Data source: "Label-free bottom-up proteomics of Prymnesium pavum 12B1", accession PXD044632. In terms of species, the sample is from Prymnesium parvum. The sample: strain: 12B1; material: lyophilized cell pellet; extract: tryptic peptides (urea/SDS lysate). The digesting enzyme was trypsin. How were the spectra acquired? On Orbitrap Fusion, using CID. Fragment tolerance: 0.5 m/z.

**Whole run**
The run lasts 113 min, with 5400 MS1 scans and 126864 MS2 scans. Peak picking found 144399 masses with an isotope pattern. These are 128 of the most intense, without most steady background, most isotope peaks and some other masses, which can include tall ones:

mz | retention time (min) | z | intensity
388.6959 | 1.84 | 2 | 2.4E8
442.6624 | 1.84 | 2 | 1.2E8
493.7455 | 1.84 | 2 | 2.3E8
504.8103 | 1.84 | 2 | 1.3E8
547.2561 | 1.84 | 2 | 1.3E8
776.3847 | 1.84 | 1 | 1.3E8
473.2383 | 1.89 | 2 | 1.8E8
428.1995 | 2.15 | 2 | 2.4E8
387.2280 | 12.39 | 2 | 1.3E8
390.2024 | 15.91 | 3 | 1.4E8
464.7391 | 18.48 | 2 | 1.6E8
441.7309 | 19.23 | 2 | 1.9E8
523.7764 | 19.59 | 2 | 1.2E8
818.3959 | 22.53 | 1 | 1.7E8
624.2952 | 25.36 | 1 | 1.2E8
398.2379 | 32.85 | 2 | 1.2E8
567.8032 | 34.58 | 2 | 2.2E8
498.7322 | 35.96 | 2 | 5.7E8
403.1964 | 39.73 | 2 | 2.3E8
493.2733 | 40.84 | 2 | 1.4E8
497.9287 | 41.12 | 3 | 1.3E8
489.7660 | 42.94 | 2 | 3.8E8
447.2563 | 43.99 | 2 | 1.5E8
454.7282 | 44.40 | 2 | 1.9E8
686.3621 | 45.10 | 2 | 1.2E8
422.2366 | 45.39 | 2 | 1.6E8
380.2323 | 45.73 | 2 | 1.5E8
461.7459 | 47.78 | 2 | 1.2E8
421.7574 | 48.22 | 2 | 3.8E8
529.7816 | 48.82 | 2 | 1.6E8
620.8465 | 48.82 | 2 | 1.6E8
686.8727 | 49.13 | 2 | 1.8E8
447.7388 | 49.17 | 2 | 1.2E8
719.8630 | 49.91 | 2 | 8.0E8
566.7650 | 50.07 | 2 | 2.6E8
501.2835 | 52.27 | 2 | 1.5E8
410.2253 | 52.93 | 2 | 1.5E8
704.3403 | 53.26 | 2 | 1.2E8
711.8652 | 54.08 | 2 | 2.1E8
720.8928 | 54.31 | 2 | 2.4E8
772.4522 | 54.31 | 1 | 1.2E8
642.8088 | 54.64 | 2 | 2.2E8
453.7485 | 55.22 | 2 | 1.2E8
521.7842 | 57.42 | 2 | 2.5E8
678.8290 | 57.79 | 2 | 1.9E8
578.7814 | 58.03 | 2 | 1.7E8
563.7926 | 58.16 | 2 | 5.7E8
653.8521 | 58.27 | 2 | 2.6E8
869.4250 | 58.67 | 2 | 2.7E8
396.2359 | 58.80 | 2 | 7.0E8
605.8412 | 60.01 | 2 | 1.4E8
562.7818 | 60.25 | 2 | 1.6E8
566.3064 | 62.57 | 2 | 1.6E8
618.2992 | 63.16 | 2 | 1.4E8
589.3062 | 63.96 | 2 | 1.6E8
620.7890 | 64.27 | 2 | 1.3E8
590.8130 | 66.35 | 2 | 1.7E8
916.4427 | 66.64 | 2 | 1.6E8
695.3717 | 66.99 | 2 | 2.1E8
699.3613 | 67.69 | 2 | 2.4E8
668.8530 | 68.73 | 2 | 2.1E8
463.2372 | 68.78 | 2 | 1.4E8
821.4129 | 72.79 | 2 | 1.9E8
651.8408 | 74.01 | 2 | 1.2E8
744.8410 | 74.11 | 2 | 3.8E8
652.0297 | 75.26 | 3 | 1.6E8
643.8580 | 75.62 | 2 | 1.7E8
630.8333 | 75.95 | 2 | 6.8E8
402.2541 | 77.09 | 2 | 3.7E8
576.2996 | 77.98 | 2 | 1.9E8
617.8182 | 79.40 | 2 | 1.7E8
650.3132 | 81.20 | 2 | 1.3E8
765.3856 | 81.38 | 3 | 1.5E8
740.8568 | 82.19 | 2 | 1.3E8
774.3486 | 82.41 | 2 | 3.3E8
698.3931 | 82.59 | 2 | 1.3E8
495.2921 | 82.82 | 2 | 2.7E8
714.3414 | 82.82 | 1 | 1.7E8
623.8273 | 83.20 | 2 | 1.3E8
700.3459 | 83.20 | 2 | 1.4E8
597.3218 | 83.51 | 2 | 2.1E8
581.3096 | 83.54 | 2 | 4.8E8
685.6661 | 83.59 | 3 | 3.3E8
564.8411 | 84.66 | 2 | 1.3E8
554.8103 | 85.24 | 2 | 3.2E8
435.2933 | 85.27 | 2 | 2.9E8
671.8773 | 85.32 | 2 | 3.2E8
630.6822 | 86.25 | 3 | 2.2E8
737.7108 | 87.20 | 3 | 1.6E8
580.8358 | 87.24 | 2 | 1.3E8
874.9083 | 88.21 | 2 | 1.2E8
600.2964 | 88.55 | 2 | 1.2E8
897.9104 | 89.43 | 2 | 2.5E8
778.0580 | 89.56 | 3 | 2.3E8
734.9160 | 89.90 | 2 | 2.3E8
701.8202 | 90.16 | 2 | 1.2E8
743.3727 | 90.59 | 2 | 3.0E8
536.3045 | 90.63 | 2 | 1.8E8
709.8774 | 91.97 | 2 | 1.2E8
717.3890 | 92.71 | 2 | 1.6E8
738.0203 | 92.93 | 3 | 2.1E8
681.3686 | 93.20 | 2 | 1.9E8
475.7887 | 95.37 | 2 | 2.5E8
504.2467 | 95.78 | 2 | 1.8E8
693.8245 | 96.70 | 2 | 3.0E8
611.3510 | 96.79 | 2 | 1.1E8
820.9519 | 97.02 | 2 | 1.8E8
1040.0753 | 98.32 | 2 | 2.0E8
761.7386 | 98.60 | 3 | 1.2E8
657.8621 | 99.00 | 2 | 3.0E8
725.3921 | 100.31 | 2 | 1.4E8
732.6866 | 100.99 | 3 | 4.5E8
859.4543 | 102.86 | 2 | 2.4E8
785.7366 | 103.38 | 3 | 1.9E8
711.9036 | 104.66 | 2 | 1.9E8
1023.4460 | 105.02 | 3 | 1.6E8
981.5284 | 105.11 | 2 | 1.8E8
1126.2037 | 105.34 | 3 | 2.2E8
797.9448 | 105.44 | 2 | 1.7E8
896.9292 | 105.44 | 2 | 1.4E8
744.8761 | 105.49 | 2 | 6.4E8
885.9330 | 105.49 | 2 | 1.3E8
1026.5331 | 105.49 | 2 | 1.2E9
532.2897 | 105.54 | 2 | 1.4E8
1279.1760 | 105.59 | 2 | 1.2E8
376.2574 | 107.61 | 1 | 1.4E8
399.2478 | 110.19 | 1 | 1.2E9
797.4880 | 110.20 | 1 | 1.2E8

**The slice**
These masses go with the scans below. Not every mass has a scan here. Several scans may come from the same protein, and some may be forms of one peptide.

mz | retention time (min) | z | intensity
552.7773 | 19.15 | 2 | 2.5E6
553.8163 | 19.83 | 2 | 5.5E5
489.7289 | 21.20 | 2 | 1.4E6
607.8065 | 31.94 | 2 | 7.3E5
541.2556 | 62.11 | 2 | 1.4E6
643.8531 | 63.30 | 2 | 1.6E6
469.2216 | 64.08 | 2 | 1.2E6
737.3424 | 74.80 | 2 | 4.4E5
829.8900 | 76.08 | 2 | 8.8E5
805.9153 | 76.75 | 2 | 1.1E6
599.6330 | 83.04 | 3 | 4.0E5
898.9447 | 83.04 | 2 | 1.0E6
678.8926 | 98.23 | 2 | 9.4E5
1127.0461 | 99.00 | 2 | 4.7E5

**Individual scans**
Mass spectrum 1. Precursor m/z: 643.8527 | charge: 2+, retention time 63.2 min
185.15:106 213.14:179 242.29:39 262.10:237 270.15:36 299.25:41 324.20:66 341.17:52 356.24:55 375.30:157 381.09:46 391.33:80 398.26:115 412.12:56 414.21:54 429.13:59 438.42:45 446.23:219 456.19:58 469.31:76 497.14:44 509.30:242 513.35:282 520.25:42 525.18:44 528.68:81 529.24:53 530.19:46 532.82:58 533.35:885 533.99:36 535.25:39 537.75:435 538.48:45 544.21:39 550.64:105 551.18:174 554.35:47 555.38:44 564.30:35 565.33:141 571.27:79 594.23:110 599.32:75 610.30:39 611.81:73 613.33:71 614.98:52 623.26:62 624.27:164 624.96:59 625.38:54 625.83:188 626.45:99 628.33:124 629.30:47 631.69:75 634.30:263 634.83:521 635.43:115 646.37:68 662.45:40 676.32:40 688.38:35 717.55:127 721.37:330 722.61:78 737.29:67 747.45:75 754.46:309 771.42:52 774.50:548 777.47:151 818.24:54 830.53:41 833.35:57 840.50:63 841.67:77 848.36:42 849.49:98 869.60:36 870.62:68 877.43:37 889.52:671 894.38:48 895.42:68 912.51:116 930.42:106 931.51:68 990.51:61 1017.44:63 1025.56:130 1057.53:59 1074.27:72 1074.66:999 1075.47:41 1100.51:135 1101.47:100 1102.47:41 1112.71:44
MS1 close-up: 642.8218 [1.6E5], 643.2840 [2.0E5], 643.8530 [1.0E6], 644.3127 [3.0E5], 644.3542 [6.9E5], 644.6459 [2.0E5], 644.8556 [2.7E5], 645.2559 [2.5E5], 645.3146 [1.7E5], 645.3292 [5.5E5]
Match: VIGQDGAISAISR
Posterior probability: 0.99
Fragment annotation:
185.15: a2
213.14: b2
242.29: a3
262.10: y2
270.15: b3
375.30: y3
398.26: b4
446.23: y4
509.30: y10++
513.35: b5
533.35: y5
537.75: y11++
613.33: a7
624.27: b7-NH3
628.33: y6-H2O
629.30: y6-H2O iso1
634.83: prec-H2O++
646.37: y6
717.55: y7
754.46: b8
774.50: y8
889.52: y9
895.42: b10-NH3
912.51: b10
1025.56: b11
1057.53: y11-NH3
1074.66: y11
1075.47: y11 iso1
1112.71: b12

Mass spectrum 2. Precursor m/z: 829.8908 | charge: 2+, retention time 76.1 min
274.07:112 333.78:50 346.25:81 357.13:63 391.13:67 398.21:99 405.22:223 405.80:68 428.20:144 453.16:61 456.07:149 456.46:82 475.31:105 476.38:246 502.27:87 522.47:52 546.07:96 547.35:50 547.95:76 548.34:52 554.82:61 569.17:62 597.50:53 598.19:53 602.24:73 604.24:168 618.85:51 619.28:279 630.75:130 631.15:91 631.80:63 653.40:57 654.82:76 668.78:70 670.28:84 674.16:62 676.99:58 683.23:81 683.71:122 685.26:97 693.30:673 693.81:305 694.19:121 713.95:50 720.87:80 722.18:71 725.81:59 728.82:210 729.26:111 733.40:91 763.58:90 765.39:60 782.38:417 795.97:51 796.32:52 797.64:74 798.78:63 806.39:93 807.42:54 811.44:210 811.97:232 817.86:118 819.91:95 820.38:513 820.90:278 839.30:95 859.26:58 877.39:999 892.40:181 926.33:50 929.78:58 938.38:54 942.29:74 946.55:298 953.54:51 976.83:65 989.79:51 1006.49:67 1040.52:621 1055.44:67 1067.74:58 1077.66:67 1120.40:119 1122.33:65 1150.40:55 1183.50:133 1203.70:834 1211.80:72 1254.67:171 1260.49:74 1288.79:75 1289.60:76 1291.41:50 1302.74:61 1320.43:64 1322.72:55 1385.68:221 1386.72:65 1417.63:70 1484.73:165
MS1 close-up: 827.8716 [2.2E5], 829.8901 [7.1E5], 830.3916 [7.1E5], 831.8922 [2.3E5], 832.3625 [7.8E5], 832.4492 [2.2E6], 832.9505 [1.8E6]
Match: AVADVYYGSEQAMVR
Posterior probability: 0.99
Fragment annotation:
274.07: y2
357.13: b4
405.22: y3
428.20: a5
476.38: y4
604.24: y5
619.28: b6
733.40: y6
782.38: b7
811.44: a8
820.38: y7
820.90: prec-H2O++
839.30: b8
877.39: y8
926.33: b9
1040.52: y9
1055.44: b10
1183.50: b11
1203.70: y10
1254.67: b12
1302.74: y11
1385.68: b13
1386.72: b13 iso1
1417.63: y12
1484.73: b14

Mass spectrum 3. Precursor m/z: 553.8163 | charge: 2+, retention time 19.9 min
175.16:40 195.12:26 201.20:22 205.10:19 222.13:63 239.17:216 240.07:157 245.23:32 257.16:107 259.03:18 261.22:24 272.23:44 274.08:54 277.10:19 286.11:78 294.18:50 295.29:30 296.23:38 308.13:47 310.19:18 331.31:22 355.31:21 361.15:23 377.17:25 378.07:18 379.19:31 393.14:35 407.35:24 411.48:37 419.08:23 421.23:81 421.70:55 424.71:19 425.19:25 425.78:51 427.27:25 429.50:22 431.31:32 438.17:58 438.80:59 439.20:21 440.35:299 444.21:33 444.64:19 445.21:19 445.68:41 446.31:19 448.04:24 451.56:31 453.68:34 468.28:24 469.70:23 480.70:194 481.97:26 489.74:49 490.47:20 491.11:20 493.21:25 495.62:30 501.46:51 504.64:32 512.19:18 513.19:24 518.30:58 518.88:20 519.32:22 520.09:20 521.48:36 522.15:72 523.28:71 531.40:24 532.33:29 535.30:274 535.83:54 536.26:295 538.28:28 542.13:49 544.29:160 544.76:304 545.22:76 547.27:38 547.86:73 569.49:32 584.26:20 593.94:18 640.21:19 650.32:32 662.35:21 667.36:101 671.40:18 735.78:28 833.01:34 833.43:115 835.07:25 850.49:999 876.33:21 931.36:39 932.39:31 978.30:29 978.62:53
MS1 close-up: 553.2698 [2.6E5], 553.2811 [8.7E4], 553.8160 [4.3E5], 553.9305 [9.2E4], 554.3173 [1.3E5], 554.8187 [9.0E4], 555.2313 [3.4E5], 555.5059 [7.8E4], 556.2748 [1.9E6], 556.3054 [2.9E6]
Match: KQPLAEPAPR
Posterior probability: 0.99
Fragment annotation:
175.16: y1
239.17: b2-H2O
257.16: b2
272.23: y2
440.35: y4
480.70: y9-H2O++
538.28: b5
544.76: prec-H2O++
650.32: b6-NH3
667.36: b6
833.43: y8-NH3
850.49: y8
978.62: y9

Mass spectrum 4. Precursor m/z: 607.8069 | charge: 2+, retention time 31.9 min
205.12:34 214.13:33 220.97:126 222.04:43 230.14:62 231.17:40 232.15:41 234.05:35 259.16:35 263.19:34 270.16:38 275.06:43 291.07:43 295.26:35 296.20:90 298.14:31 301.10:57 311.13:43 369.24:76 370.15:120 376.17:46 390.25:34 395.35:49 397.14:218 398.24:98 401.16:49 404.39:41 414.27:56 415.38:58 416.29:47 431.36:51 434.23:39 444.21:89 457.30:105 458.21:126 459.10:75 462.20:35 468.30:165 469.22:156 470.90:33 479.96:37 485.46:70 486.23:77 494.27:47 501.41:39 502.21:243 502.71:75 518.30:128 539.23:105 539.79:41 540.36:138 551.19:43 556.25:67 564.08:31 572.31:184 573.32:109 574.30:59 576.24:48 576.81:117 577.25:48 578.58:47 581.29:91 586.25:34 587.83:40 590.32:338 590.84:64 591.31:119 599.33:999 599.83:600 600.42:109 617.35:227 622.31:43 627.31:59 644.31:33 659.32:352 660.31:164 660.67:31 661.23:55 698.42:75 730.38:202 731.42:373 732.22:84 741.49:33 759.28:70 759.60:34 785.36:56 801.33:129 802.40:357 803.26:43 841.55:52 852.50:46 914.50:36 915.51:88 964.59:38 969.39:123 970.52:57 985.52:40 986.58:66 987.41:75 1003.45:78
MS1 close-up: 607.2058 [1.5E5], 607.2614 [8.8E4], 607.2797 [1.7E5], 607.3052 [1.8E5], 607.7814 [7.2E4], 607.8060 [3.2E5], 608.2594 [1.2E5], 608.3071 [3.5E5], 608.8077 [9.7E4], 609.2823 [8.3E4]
Match: QTALAASDPANR
Posterior probability: 0.99
Fragment annotation:
230.14: b2
301.10: b3
397.14: b4-NH3
414.27: b4
457.30: y4
468.30: b5-NH3
539.23: b6-NH3
556.25: b6
572.31: y5
659.32: y6
660.31: y6 iso1
730.38: y7
801.33: y8
914.50: y9
985.52: y10

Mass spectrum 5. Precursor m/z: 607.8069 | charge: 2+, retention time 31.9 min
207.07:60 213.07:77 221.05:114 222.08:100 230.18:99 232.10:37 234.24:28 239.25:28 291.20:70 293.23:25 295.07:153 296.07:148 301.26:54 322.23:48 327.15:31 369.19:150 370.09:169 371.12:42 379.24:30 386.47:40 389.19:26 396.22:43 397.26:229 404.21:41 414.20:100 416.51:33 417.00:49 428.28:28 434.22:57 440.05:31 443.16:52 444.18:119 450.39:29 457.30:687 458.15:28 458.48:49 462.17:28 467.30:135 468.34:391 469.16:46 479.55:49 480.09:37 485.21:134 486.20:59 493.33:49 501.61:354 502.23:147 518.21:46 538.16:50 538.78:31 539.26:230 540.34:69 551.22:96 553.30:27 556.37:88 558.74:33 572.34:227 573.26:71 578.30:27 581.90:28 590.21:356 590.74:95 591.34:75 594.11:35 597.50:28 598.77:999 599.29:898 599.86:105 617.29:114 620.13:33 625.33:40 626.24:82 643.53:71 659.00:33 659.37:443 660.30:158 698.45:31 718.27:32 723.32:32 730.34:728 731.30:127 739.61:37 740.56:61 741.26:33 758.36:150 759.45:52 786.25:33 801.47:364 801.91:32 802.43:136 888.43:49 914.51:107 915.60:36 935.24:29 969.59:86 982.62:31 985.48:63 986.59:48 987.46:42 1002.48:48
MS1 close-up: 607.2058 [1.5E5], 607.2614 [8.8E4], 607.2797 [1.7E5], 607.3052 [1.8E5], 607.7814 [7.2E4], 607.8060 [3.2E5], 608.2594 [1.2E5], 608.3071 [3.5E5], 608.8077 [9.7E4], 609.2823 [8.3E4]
The same precursor as scan 4 and at about the same time. Shared peaks include that scan's b6, y4, y5, y6, y7, y8, y9 and y10.
Match: QTALAASDPANR
Posterior probability: 0.99
Fragment annotation:
213.07: b2-NH3
230.18: b2
301.26: b3
396.22: b4-H2O
397.26: b4-NH3
414.20: b4
457.30: y4
458.15: y4 iso1
467.30: b5-H2O
468.34: b5-NH3
469.16: b5-NH3 iso1
485.21: b5
486.20: b5 iso1
539.26: b6-NH3
540.34: b6-NH3 iso1
556.37: b6
572.34: y5
573.26: y5 iso1
598.77: prec-H2O++
625.33: b7-H2O
643.53: b7
659.37: y6
660.30: y6 iso1
730.34: y7
731.30: y7 iso1
758.36: b8
759.45: b8 iso1
801.47: y8
914.51: y9
915.60: y9 iso1
985.48: y10
986.59: y10 iso1

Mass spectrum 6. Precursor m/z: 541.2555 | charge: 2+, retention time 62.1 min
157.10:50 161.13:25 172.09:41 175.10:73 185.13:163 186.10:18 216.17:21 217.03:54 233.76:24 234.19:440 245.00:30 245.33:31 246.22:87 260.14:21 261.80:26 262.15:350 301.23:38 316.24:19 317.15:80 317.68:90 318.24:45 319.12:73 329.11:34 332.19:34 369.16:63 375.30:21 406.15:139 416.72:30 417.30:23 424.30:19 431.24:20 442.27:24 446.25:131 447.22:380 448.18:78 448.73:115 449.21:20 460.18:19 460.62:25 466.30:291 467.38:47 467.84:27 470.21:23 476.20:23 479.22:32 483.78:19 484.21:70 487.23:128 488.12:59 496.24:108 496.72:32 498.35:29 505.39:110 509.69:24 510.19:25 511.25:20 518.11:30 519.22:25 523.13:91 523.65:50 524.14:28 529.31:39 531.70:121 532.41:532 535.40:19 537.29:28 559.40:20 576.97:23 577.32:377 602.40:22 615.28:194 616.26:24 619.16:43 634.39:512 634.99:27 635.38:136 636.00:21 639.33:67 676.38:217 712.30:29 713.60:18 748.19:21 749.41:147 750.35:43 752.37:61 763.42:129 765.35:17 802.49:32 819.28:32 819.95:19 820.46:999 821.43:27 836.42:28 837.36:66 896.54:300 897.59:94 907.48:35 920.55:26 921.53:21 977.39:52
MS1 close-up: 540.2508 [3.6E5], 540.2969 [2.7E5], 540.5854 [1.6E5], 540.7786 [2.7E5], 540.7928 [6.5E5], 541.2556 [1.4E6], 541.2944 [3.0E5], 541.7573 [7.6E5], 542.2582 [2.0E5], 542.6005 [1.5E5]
Match: NFGSVMEAAR
Posterior probability: 0.99
Fragment annotation:
157.10: y1-H2O
175.10: y1
234.19: a2
246.22: y2
262.15: b2
301.23: b3-H2O
317.15: y3
319.12: b3
406.15: b4
446.25: y4
487.23: b5-H2O
505.39: b5
532.41: prec-H2O++
559.40: y5-H2O
577.32: y5
676.38: y6
763.42: y7
765.35: b7
802.49: y8-H2O
820.46: y8
821.43: y8 iso1
836.42: b8
907.48: b9

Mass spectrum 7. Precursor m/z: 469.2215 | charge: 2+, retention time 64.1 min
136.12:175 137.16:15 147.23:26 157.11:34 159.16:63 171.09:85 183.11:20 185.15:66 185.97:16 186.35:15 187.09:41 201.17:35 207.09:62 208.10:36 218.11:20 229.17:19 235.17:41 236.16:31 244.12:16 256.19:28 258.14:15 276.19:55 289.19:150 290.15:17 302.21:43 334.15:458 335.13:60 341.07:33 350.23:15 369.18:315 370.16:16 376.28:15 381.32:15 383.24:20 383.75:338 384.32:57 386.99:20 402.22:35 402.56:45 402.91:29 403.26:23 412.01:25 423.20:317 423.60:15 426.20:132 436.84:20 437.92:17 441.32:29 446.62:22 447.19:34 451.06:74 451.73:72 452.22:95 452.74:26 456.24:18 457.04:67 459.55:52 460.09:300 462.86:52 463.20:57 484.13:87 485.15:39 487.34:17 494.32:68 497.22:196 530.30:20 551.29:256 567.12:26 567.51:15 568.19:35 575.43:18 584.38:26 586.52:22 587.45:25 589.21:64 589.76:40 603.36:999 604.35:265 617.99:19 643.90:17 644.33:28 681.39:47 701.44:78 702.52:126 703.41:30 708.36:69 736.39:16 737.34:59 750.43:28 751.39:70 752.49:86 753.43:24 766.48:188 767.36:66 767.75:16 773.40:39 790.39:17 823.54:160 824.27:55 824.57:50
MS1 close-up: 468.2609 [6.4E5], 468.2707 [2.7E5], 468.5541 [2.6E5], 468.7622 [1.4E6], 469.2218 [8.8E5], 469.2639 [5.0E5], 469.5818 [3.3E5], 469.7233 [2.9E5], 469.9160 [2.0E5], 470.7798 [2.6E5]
Match: EAWGAFEK
Posterior probability: 0.90
Fragment annotation:
147.23: y1
159.16: immonium W
201.17: b2
276.19: y2
369.18: b3-H2O or y6++
423.20: y3
426.20: b4-H2O
460.09: prec-H2O++
494.32: y4
497.22: b5-H2O
551.29: y5
644.33: b6-H2O
737.34: y6
773.40: b7-H2O

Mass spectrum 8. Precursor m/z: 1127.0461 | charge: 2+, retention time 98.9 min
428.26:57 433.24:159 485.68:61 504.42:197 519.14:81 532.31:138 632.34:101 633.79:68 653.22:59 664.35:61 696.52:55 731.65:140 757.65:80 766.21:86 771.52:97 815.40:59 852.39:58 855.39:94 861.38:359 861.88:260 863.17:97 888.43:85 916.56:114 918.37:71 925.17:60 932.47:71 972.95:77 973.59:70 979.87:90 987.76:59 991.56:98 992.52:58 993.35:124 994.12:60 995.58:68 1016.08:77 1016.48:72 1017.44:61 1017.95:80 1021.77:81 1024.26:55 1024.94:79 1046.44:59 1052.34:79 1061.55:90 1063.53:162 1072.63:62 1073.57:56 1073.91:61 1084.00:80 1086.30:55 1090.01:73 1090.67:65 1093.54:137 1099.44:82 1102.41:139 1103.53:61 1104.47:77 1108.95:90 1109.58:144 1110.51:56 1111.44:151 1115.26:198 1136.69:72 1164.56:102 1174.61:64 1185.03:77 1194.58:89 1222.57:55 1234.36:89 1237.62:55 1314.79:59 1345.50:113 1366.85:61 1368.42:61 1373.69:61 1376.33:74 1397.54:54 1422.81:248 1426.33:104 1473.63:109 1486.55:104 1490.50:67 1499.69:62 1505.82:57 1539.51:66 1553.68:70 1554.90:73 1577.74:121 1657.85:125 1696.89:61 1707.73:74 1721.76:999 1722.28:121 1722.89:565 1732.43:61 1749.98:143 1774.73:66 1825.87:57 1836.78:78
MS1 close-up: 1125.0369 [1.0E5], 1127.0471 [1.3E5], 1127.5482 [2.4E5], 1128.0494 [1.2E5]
Match: VFEGVPAMGQTYNQVQSEIR
Posterior probability: 0.99
Fragment annotation:
433.24: b4
504.42: y4
532.31: b5
632.34: y5
731.65: y6
861.38: y15++
888.43: b9
973.59: y8
1016.48: b10
1136.69: y9
1237.62: y10
1366.85: a13
1422.81: y12
1505.82: b14-NH3
1721.76: y15
1749.98: b16
1836.78: b17

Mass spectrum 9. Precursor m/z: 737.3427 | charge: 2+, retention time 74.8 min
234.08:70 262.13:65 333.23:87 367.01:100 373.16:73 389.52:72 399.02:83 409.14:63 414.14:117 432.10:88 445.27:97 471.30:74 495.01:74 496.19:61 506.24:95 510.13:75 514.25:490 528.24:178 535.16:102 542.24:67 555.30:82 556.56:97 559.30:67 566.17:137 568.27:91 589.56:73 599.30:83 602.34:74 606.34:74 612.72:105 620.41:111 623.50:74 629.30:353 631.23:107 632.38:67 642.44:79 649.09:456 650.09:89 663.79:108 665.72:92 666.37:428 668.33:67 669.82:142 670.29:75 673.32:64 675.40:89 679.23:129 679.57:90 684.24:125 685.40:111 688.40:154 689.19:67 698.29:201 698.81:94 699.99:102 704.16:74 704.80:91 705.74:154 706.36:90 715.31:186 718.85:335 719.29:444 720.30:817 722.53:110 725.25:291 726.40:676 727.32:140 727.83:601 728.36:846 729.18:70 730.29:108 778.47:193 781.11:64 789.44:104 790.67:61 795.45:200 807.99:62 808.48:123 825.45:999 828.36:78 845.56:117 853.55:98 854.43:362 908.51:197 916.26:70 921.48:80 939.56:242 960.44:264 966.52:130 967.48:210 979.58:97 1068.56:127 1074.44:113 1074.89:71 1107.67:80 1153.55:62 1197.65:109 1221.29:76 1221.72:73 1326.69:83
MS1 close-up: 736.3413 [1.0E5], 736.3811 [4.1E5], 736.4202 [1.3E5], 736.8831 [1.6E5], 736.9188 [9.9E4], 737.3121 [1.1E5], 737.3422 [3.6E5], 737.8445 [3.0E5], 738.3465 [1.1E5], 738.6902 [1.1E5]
Match: FEEENPVDPLER
Posterior probability: 0.99
Fragment annotation:
514.25: y4
535.16: b4
599.30: y10++
629.30: y5
631.23: b5-H2O
649.09: b5
650.09: b5 iso1
663.79: y11++
825.45: y7
828.36: b7-NH3
921.48: y8-H2O
939.56: y8
960.44: b8
1068.56: y9
1153.55: b10-NH3
1197.65: y10
1326.69: y11

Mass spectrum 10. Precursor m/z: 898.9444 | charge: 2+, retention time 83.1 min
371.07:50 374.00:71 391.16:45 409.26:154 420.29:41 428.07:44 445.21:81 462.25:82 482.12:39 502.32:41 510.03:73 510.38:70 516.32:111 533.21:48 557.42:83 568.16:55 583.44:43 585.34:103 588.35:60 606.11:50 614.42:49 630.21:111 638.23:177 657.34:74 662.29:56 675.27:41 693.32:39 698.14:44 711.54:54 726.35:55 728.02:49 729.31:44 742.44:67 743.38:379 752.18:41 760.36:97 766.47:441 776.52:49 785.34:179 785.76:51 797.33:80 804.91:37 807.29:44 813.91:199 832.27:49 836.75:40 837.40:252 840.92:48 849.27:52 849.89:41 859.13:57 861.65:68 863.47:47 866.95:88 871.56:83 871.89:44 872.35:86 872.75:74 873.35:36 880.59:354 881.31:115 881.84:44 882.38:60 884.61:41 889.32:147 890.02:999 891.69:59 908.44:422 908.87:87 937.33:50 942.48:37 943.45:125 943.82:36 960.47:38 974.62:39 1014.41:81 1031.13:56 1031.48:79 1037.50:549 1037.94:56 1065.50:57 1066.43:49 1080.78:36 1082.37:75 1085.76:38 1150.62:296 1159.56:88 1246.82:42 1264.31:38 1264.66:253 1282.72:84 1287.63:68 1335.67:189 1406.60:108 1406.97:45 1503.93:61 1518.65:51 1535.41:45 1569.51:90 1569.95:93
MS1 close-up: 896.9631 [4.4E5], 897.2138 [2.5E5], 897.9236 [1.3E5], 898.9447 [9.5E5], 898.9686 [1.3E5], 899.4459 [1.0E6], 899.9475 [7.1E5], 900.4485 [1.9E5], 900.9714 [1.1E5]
Match: QVYAANLEAAQQTFSR
Posterior probability: 0.99
Fragment annotation:
409.26: y3
445.21: b4-NH3
462.25: b4
516.32: b5-NH3
533.21: b5
630.21: b6-NH3
638.23: y5
742.44: b7-H2O
743.38: b7-NH3
760.36: b7
766.47: y6
785.34: y14++
837.40: y7
872.35: b8-NH3
889.32: b8
890.02: prec-H2O++
908.44: y8
942.48: b9-H2O
943.45: b9-NH3
960.47: b9
1014.41: b10-NH3
1031.48: b10
1037.50: y9
1150.62: y10
1159.56: b11
1264.66: y11
1287.63: b12
1335.67: y12
1406.60: y13
1518.65: b14-NH3
1569.95: y14

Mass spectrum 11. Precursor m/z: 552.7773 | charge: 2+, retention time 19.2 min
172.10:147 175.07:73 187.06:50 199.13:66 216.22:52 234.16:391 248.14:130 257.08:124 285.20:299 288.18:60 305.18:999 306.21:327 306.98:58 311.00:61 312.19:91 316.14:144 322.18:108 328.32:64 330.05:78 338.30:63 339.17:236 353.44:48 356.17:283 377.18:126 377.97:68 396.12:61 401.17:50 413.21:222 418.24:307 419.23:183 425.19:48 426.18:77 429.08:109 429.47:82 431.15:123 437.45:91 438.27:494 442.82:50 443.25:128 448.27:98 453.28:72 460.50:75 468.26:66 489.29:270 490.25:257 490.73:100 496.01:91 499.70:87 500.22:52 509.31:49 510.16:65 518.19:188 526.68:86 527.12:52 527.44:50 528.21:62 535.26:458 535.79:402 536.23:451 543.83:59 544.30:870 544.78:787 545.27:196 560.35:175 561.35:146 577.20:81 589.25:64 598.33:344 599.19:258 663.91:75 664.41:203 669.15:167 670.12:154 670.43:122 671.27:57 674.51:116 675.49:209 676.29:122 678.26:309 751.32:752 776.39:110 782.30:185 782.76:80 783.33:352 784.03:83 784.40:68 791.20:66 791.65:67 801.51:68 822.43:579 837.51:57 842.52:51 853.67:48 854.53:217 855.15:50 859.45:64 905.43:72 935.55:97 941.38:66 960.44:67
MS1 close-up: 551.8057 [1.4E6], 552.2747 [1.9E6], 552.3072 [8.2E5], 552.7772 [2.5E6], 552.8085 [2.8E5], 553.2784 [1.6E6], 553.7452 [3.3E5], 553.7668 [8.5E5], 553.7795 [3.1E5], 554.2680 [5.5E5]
Match: EAETNAAIASK
Posterior probability: 0.99
Fragment annotation:
234.16: y2
288.18: y3-NH3
305.18: y3
312.19: b3-H2O
330.05: b3
413.21: b4-H2O
418.24: y4
431.15: b4
489.29: y5
527.12: b5-H2O
528.21: b5-NH3
560.35: y6
674.51: y7
782.30: b8-H2O
783.33: b8-NH3
941.38: b10-NH3

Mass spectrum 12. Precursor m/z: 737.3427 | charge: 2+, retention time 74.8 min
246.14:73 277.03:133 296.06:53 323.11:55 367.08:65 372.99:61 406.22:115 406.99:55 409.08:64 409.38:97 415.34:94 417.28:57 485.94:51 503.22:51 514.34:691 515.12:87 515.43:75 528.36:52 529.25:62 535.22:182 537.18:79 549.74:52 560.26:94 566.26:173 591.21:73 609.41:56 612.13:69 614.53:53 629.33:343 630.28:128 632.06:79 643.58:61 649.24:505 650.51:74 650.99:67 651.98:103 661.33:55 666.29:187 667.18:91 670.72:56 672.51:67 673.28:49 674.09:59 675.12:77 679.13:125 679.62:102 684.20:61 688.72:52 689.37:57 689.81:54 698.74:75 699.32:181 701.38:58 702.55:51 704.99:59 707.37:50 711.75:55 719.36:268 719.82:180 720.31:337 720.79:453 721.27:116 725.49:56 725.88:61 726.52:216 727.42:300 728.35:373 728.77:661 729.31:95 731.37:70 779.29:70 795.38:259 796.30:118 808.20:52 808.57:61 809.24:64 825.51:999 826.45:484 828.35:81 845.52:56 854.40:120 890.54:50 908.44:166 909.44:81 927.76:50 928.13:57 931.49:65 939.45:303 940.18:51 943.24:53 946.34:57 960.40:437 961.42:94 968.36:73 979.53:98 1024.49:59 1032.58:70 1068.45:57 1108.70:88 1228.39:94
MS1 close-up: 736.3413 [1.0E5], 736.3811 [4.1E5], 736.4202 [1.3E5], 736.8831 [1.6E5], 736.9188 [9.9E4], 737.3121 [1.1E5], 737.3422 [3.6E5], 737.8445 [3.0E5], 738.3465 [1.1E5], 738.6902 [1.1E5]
Same precursor as scan 9 and at about the same time. The peaks in common include scan 9's b4, b5, b8, y4, y5, y7, y8 and y9.
Match: FEEENPVDPLER
Posterior probability: 0.99
Fragment annotation:
277.03: b2
406.22: b3
417.28: y3
514.34: y4
535.22: b4
629.33: y5
630.28: y5 iso1
649.24: b5
728.77: prec-H2O++
825.51: y7
826.45: y7 iso1
828.35: b7-NH3
845.52: b7
939.45: y8
960.40: b8
961.42: b8 iso1
1068.45: y9

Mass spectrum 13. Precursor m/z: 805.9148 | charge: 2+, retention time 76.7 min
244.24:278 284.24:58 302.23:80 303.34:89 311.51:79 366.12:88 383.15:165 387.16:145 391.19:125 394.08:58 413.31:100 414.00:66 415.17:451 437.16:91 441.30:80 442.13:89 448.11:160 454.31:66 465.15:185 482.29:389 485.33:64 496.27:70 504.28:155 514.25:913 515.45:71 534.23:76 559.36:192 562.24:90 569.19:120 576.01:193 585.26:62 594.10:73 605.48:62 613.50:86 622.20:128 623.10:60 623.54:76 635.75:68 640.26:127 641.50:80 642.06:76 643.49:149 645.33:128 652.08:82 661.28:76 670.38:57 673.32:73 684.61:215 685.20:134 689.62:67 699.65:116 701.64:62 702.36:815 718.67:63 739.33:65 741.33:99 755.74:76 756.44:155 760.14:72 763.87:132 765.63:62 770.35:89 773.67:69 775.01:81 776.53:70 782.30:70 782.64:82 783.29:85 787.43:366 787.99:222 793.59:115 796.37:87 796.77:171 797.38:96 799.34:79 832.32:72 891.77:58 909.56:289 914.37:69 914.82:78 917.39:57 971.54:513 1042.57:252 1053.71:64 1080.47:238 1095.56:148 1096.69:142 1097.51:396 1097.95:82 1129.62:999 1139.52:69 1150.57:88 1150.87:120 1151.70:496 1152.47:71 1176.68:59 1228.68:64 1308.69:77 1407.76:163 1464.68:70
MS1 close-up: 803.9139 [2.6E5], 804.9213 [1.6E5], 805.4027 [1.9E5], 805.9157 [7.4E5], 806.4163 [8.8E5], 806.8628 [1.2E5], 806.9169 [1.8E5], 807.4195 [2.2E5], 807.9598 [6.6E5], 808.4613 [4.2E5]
Match: unknown

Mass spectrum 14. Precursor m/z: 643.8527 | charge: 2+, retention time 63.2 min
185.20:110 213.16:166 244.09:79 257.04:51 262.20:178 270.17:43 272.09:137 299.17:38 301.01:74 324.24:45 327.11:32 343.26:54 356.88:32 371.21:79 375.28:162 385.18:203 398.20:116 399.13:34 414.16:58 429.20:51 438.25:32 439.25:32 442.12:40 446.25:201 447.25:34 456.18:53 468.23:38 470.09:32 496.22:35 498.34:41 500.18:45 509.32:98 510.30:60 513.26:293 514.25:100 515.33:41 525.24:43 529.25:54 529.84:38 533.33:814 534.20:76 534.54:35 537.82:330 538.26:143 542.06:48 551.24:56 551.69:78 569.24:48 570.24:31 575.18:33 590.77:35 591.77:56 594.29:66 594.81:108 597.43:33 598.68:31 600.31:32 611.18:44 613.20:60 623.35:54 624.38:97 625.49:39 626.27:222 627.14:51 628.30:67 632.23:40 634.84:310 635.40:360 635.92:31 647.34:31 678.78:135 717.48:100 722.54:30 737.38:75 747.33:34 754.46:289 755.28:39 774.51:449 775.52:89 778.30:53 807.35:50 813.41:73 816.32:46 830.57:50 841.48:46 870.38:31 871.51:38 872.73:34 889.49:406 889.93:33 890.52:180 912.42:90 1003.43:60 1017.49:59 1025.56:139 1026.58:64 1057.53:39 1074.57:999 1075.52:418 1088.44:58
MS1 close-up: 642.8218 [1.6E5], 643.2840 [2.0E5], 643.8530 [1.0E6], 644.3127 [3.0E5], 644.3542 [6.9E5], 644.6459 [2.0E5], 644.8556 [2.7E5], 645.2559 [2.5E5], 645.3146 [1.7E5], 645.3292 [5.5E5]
The same precursor as scan 1 and at about the same time. Shared peaks include that scan's y4, y5, y7, y8, y9, y10++, y11 and y11++.
Match: VIGQDGAISAISR
Posterior probability: 0.99
Fragment annotation:
185.20: a2
213.16: b2
262.20: y2
270.17: b3
375.28: y3
398.20: b4
399.13: b4 iso1
446.25: y4
447.25: y4 iso1
496.22: b5-NH3
509.32: y10++
513.26: b5
514.25: b5 iso1
533.33: y5
534.20: y5 iso1
537.82: y11++
594.81: y12++
623.35: b7-H2O
624.38: b7-NH3
625.49: b7-NH3 iso1
634.84: prec-H2O++
717.48: y7
737.38: b8-NH3
754.46: b8
755.28: b8 iso1
774.51: y8
775.52: y8 iso1
841.48: b9
871.51: y9-H2O
889.49: y9
912.42: b10
1017.49: y10
1025.56: b11
1026.58: b11 iso1
1057.53: y11-NH3
1074.57: y11
1075.52: y11 iso1

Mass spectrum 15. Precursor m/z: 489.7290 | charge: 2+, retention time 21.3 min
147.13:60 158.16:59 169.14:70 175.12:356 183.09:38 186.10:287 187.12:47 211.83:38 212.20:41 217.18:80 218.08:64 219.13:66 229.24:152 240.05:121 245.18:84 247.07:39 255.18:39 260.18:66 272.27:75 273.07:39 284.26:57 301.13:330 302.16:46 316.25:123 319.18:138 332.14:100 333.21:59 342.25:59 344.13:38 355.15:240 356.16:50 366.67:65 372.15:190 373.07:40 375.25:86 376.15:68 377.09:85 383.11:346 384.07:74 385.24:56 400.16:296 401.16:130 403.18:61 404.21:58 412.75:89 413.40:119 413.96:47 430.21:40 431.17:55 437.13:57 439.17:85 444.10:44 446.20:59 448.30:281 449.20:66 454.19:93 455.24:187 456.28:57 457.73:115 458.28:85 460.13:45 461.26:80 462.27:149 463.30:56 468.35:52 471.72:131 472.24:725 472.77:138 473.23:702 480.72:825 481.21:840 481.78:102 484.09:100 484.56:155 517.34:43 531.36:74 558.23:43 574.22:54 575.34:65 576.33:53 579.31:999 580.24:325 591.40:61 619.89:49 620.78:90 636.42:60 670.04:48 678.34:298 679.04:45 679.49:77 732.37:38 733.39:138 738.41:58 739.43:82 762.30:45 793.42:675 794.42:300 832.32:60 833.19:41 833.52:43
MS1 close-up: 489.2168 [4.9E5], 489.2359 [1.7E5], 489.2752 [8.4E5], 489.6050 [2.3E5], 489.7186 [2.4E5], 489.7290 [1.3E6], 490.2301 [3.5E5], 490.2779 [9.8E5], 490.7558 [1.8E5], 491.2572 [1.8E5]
Match: ANDVMETAK
Posterior probability: 0.99
Fragment annotation:
147.13: y1
158.16: a2
169.14: b2-NH3
186.10: b2
301.13: b3
319.18: y3
400.16: b4
430.21: y4-H2O
448.30: y4
449.20: y4 iso1
454.19: y8++
481.21: prec-H2O++
579.31: y5
580.24: y5 iso1
678.34: y6
793.42: y7
794.42: y7 iso1
832.32: b8
833.19: b8 iso1

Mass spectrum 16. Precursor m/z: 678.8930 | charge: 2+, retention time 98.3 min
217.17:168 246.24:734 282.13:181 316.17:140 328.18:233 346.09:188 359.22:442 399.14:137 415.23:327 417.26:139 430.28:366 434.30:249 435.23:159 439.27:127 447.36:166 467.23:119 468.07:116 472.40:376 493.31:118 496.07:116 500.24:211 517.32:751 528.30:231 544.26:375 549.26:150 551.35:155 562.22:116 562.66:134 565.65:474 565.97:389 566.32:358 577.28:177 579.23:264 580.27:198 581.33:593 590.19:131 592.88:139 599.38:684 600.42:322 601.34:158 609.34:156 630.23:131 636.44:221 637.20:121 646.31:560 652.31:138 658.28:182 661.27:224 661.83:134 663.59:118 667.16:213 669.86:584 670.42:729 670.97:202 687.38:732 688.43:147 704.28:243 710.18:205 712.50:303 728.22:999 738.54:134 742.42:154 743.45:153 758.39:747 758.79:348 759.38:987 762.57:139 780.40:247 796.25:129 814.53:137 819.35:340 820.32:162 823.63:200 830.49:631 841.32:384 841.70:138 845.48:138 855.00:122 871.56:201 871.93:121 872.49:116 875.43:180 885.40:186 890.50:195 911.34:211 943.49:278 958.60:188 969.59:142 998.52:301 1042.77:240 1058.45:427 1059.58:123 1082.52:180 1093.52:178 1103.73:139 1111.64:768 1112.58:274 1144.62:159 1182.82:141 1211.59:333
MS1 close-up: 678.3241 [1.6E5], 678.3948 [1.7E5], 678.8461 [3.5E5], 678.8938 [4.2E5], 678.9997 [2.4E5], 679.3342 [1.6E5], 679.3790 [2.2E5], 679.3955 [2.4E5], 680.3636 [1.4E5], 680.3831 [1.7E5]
Match: VLDASIASQLLAR
Posterior probability: 0.99
Fragment annotation:
246.24: y2
328.18: b3
359.22: y3
399.14: b4
472.40: y4
581.33: b6-H2O
599.38: b6
600.42: y5
601.34: y5 iso1
652.31: b7-H2O
669.86: prec-H2O++
687.38: y6
688.43: y6 iso1
758.39: y7
871.56: y8
958.60: y9
998.52: b10
1111.64: b11
1112.58: b11 iso1
1144.62: y11

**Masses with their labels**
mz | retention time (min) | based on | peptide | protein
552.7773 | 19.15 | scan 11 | EAETNAAIASK | J domain-containing protein (A0AB34IPQ1)
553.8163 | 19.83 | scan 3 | KQPLAEPAPR | J domain-containing protein (A0AB34IPQ1)
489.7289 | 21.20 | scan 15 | ANDVMETAK | J domain-containing protein (A0AB34IPQ1)
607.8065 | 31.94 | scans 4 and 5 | QTALAASDPANR | J domain-containing protein (A0AB34IPQ1)
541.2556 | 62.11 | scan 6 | NFGSVMEAAR | J domain-containing protein (A0AB34IPQ1)
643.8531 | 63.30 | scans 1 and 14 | VIGQDGAISAISR | Clp R domain-containing protein (A0AB34IN11)
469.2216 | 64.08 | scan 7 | EAWGAFEK | J domain-containing protein (A0AB34IPQ1)
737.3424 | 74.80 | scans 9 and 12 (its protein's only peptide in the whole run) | FEEENPVDPLER | Uncharacterized protein (A0AB34JC02) (rests on one peptide)
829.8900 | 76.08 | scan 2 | AVADVYYGSEQAMVR | Clp R domain-containing protein (A0AB34IN11)
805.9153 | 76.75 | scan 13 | not assigned | -
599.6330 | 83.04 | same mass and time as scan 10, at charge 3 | QVYAANLEAAQQTFSR | J domain-containing protein (A0AB34IPQ1)
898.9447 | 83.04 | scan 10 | QVYAANLEAAQQTFSR | J domain-containing protein (A0AB34IPQ1)
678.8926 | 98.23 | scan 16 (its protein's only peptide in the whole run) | VLDASIASQLLAR | Uncharacterized protein (A0AB34IDE1) (rests on one peptide)
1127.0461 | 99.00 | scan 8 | VFEGVPAMGQTYNQVQSEIR | J domain-containing protein (A0AB34IPQ1)

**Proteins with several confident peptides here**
- Scans 1, 2 and 14: 2 peptides of Clp R domain-containing protein (AB1Y20_013221, A0AB34IN11). These scans cover residues 517-529 and 564-578 of its 861 residues.
- Scans 3, 4, 5, 6, 7, 8, 10, 11 and 15: 8 peptides of J domain-containing protein (AB1Y20_012132, A0AB34IPQ1). These scans cover residues 3-12, 15-23, 156-183, 235-264, 502-512 and 618-625 of its 627 residues.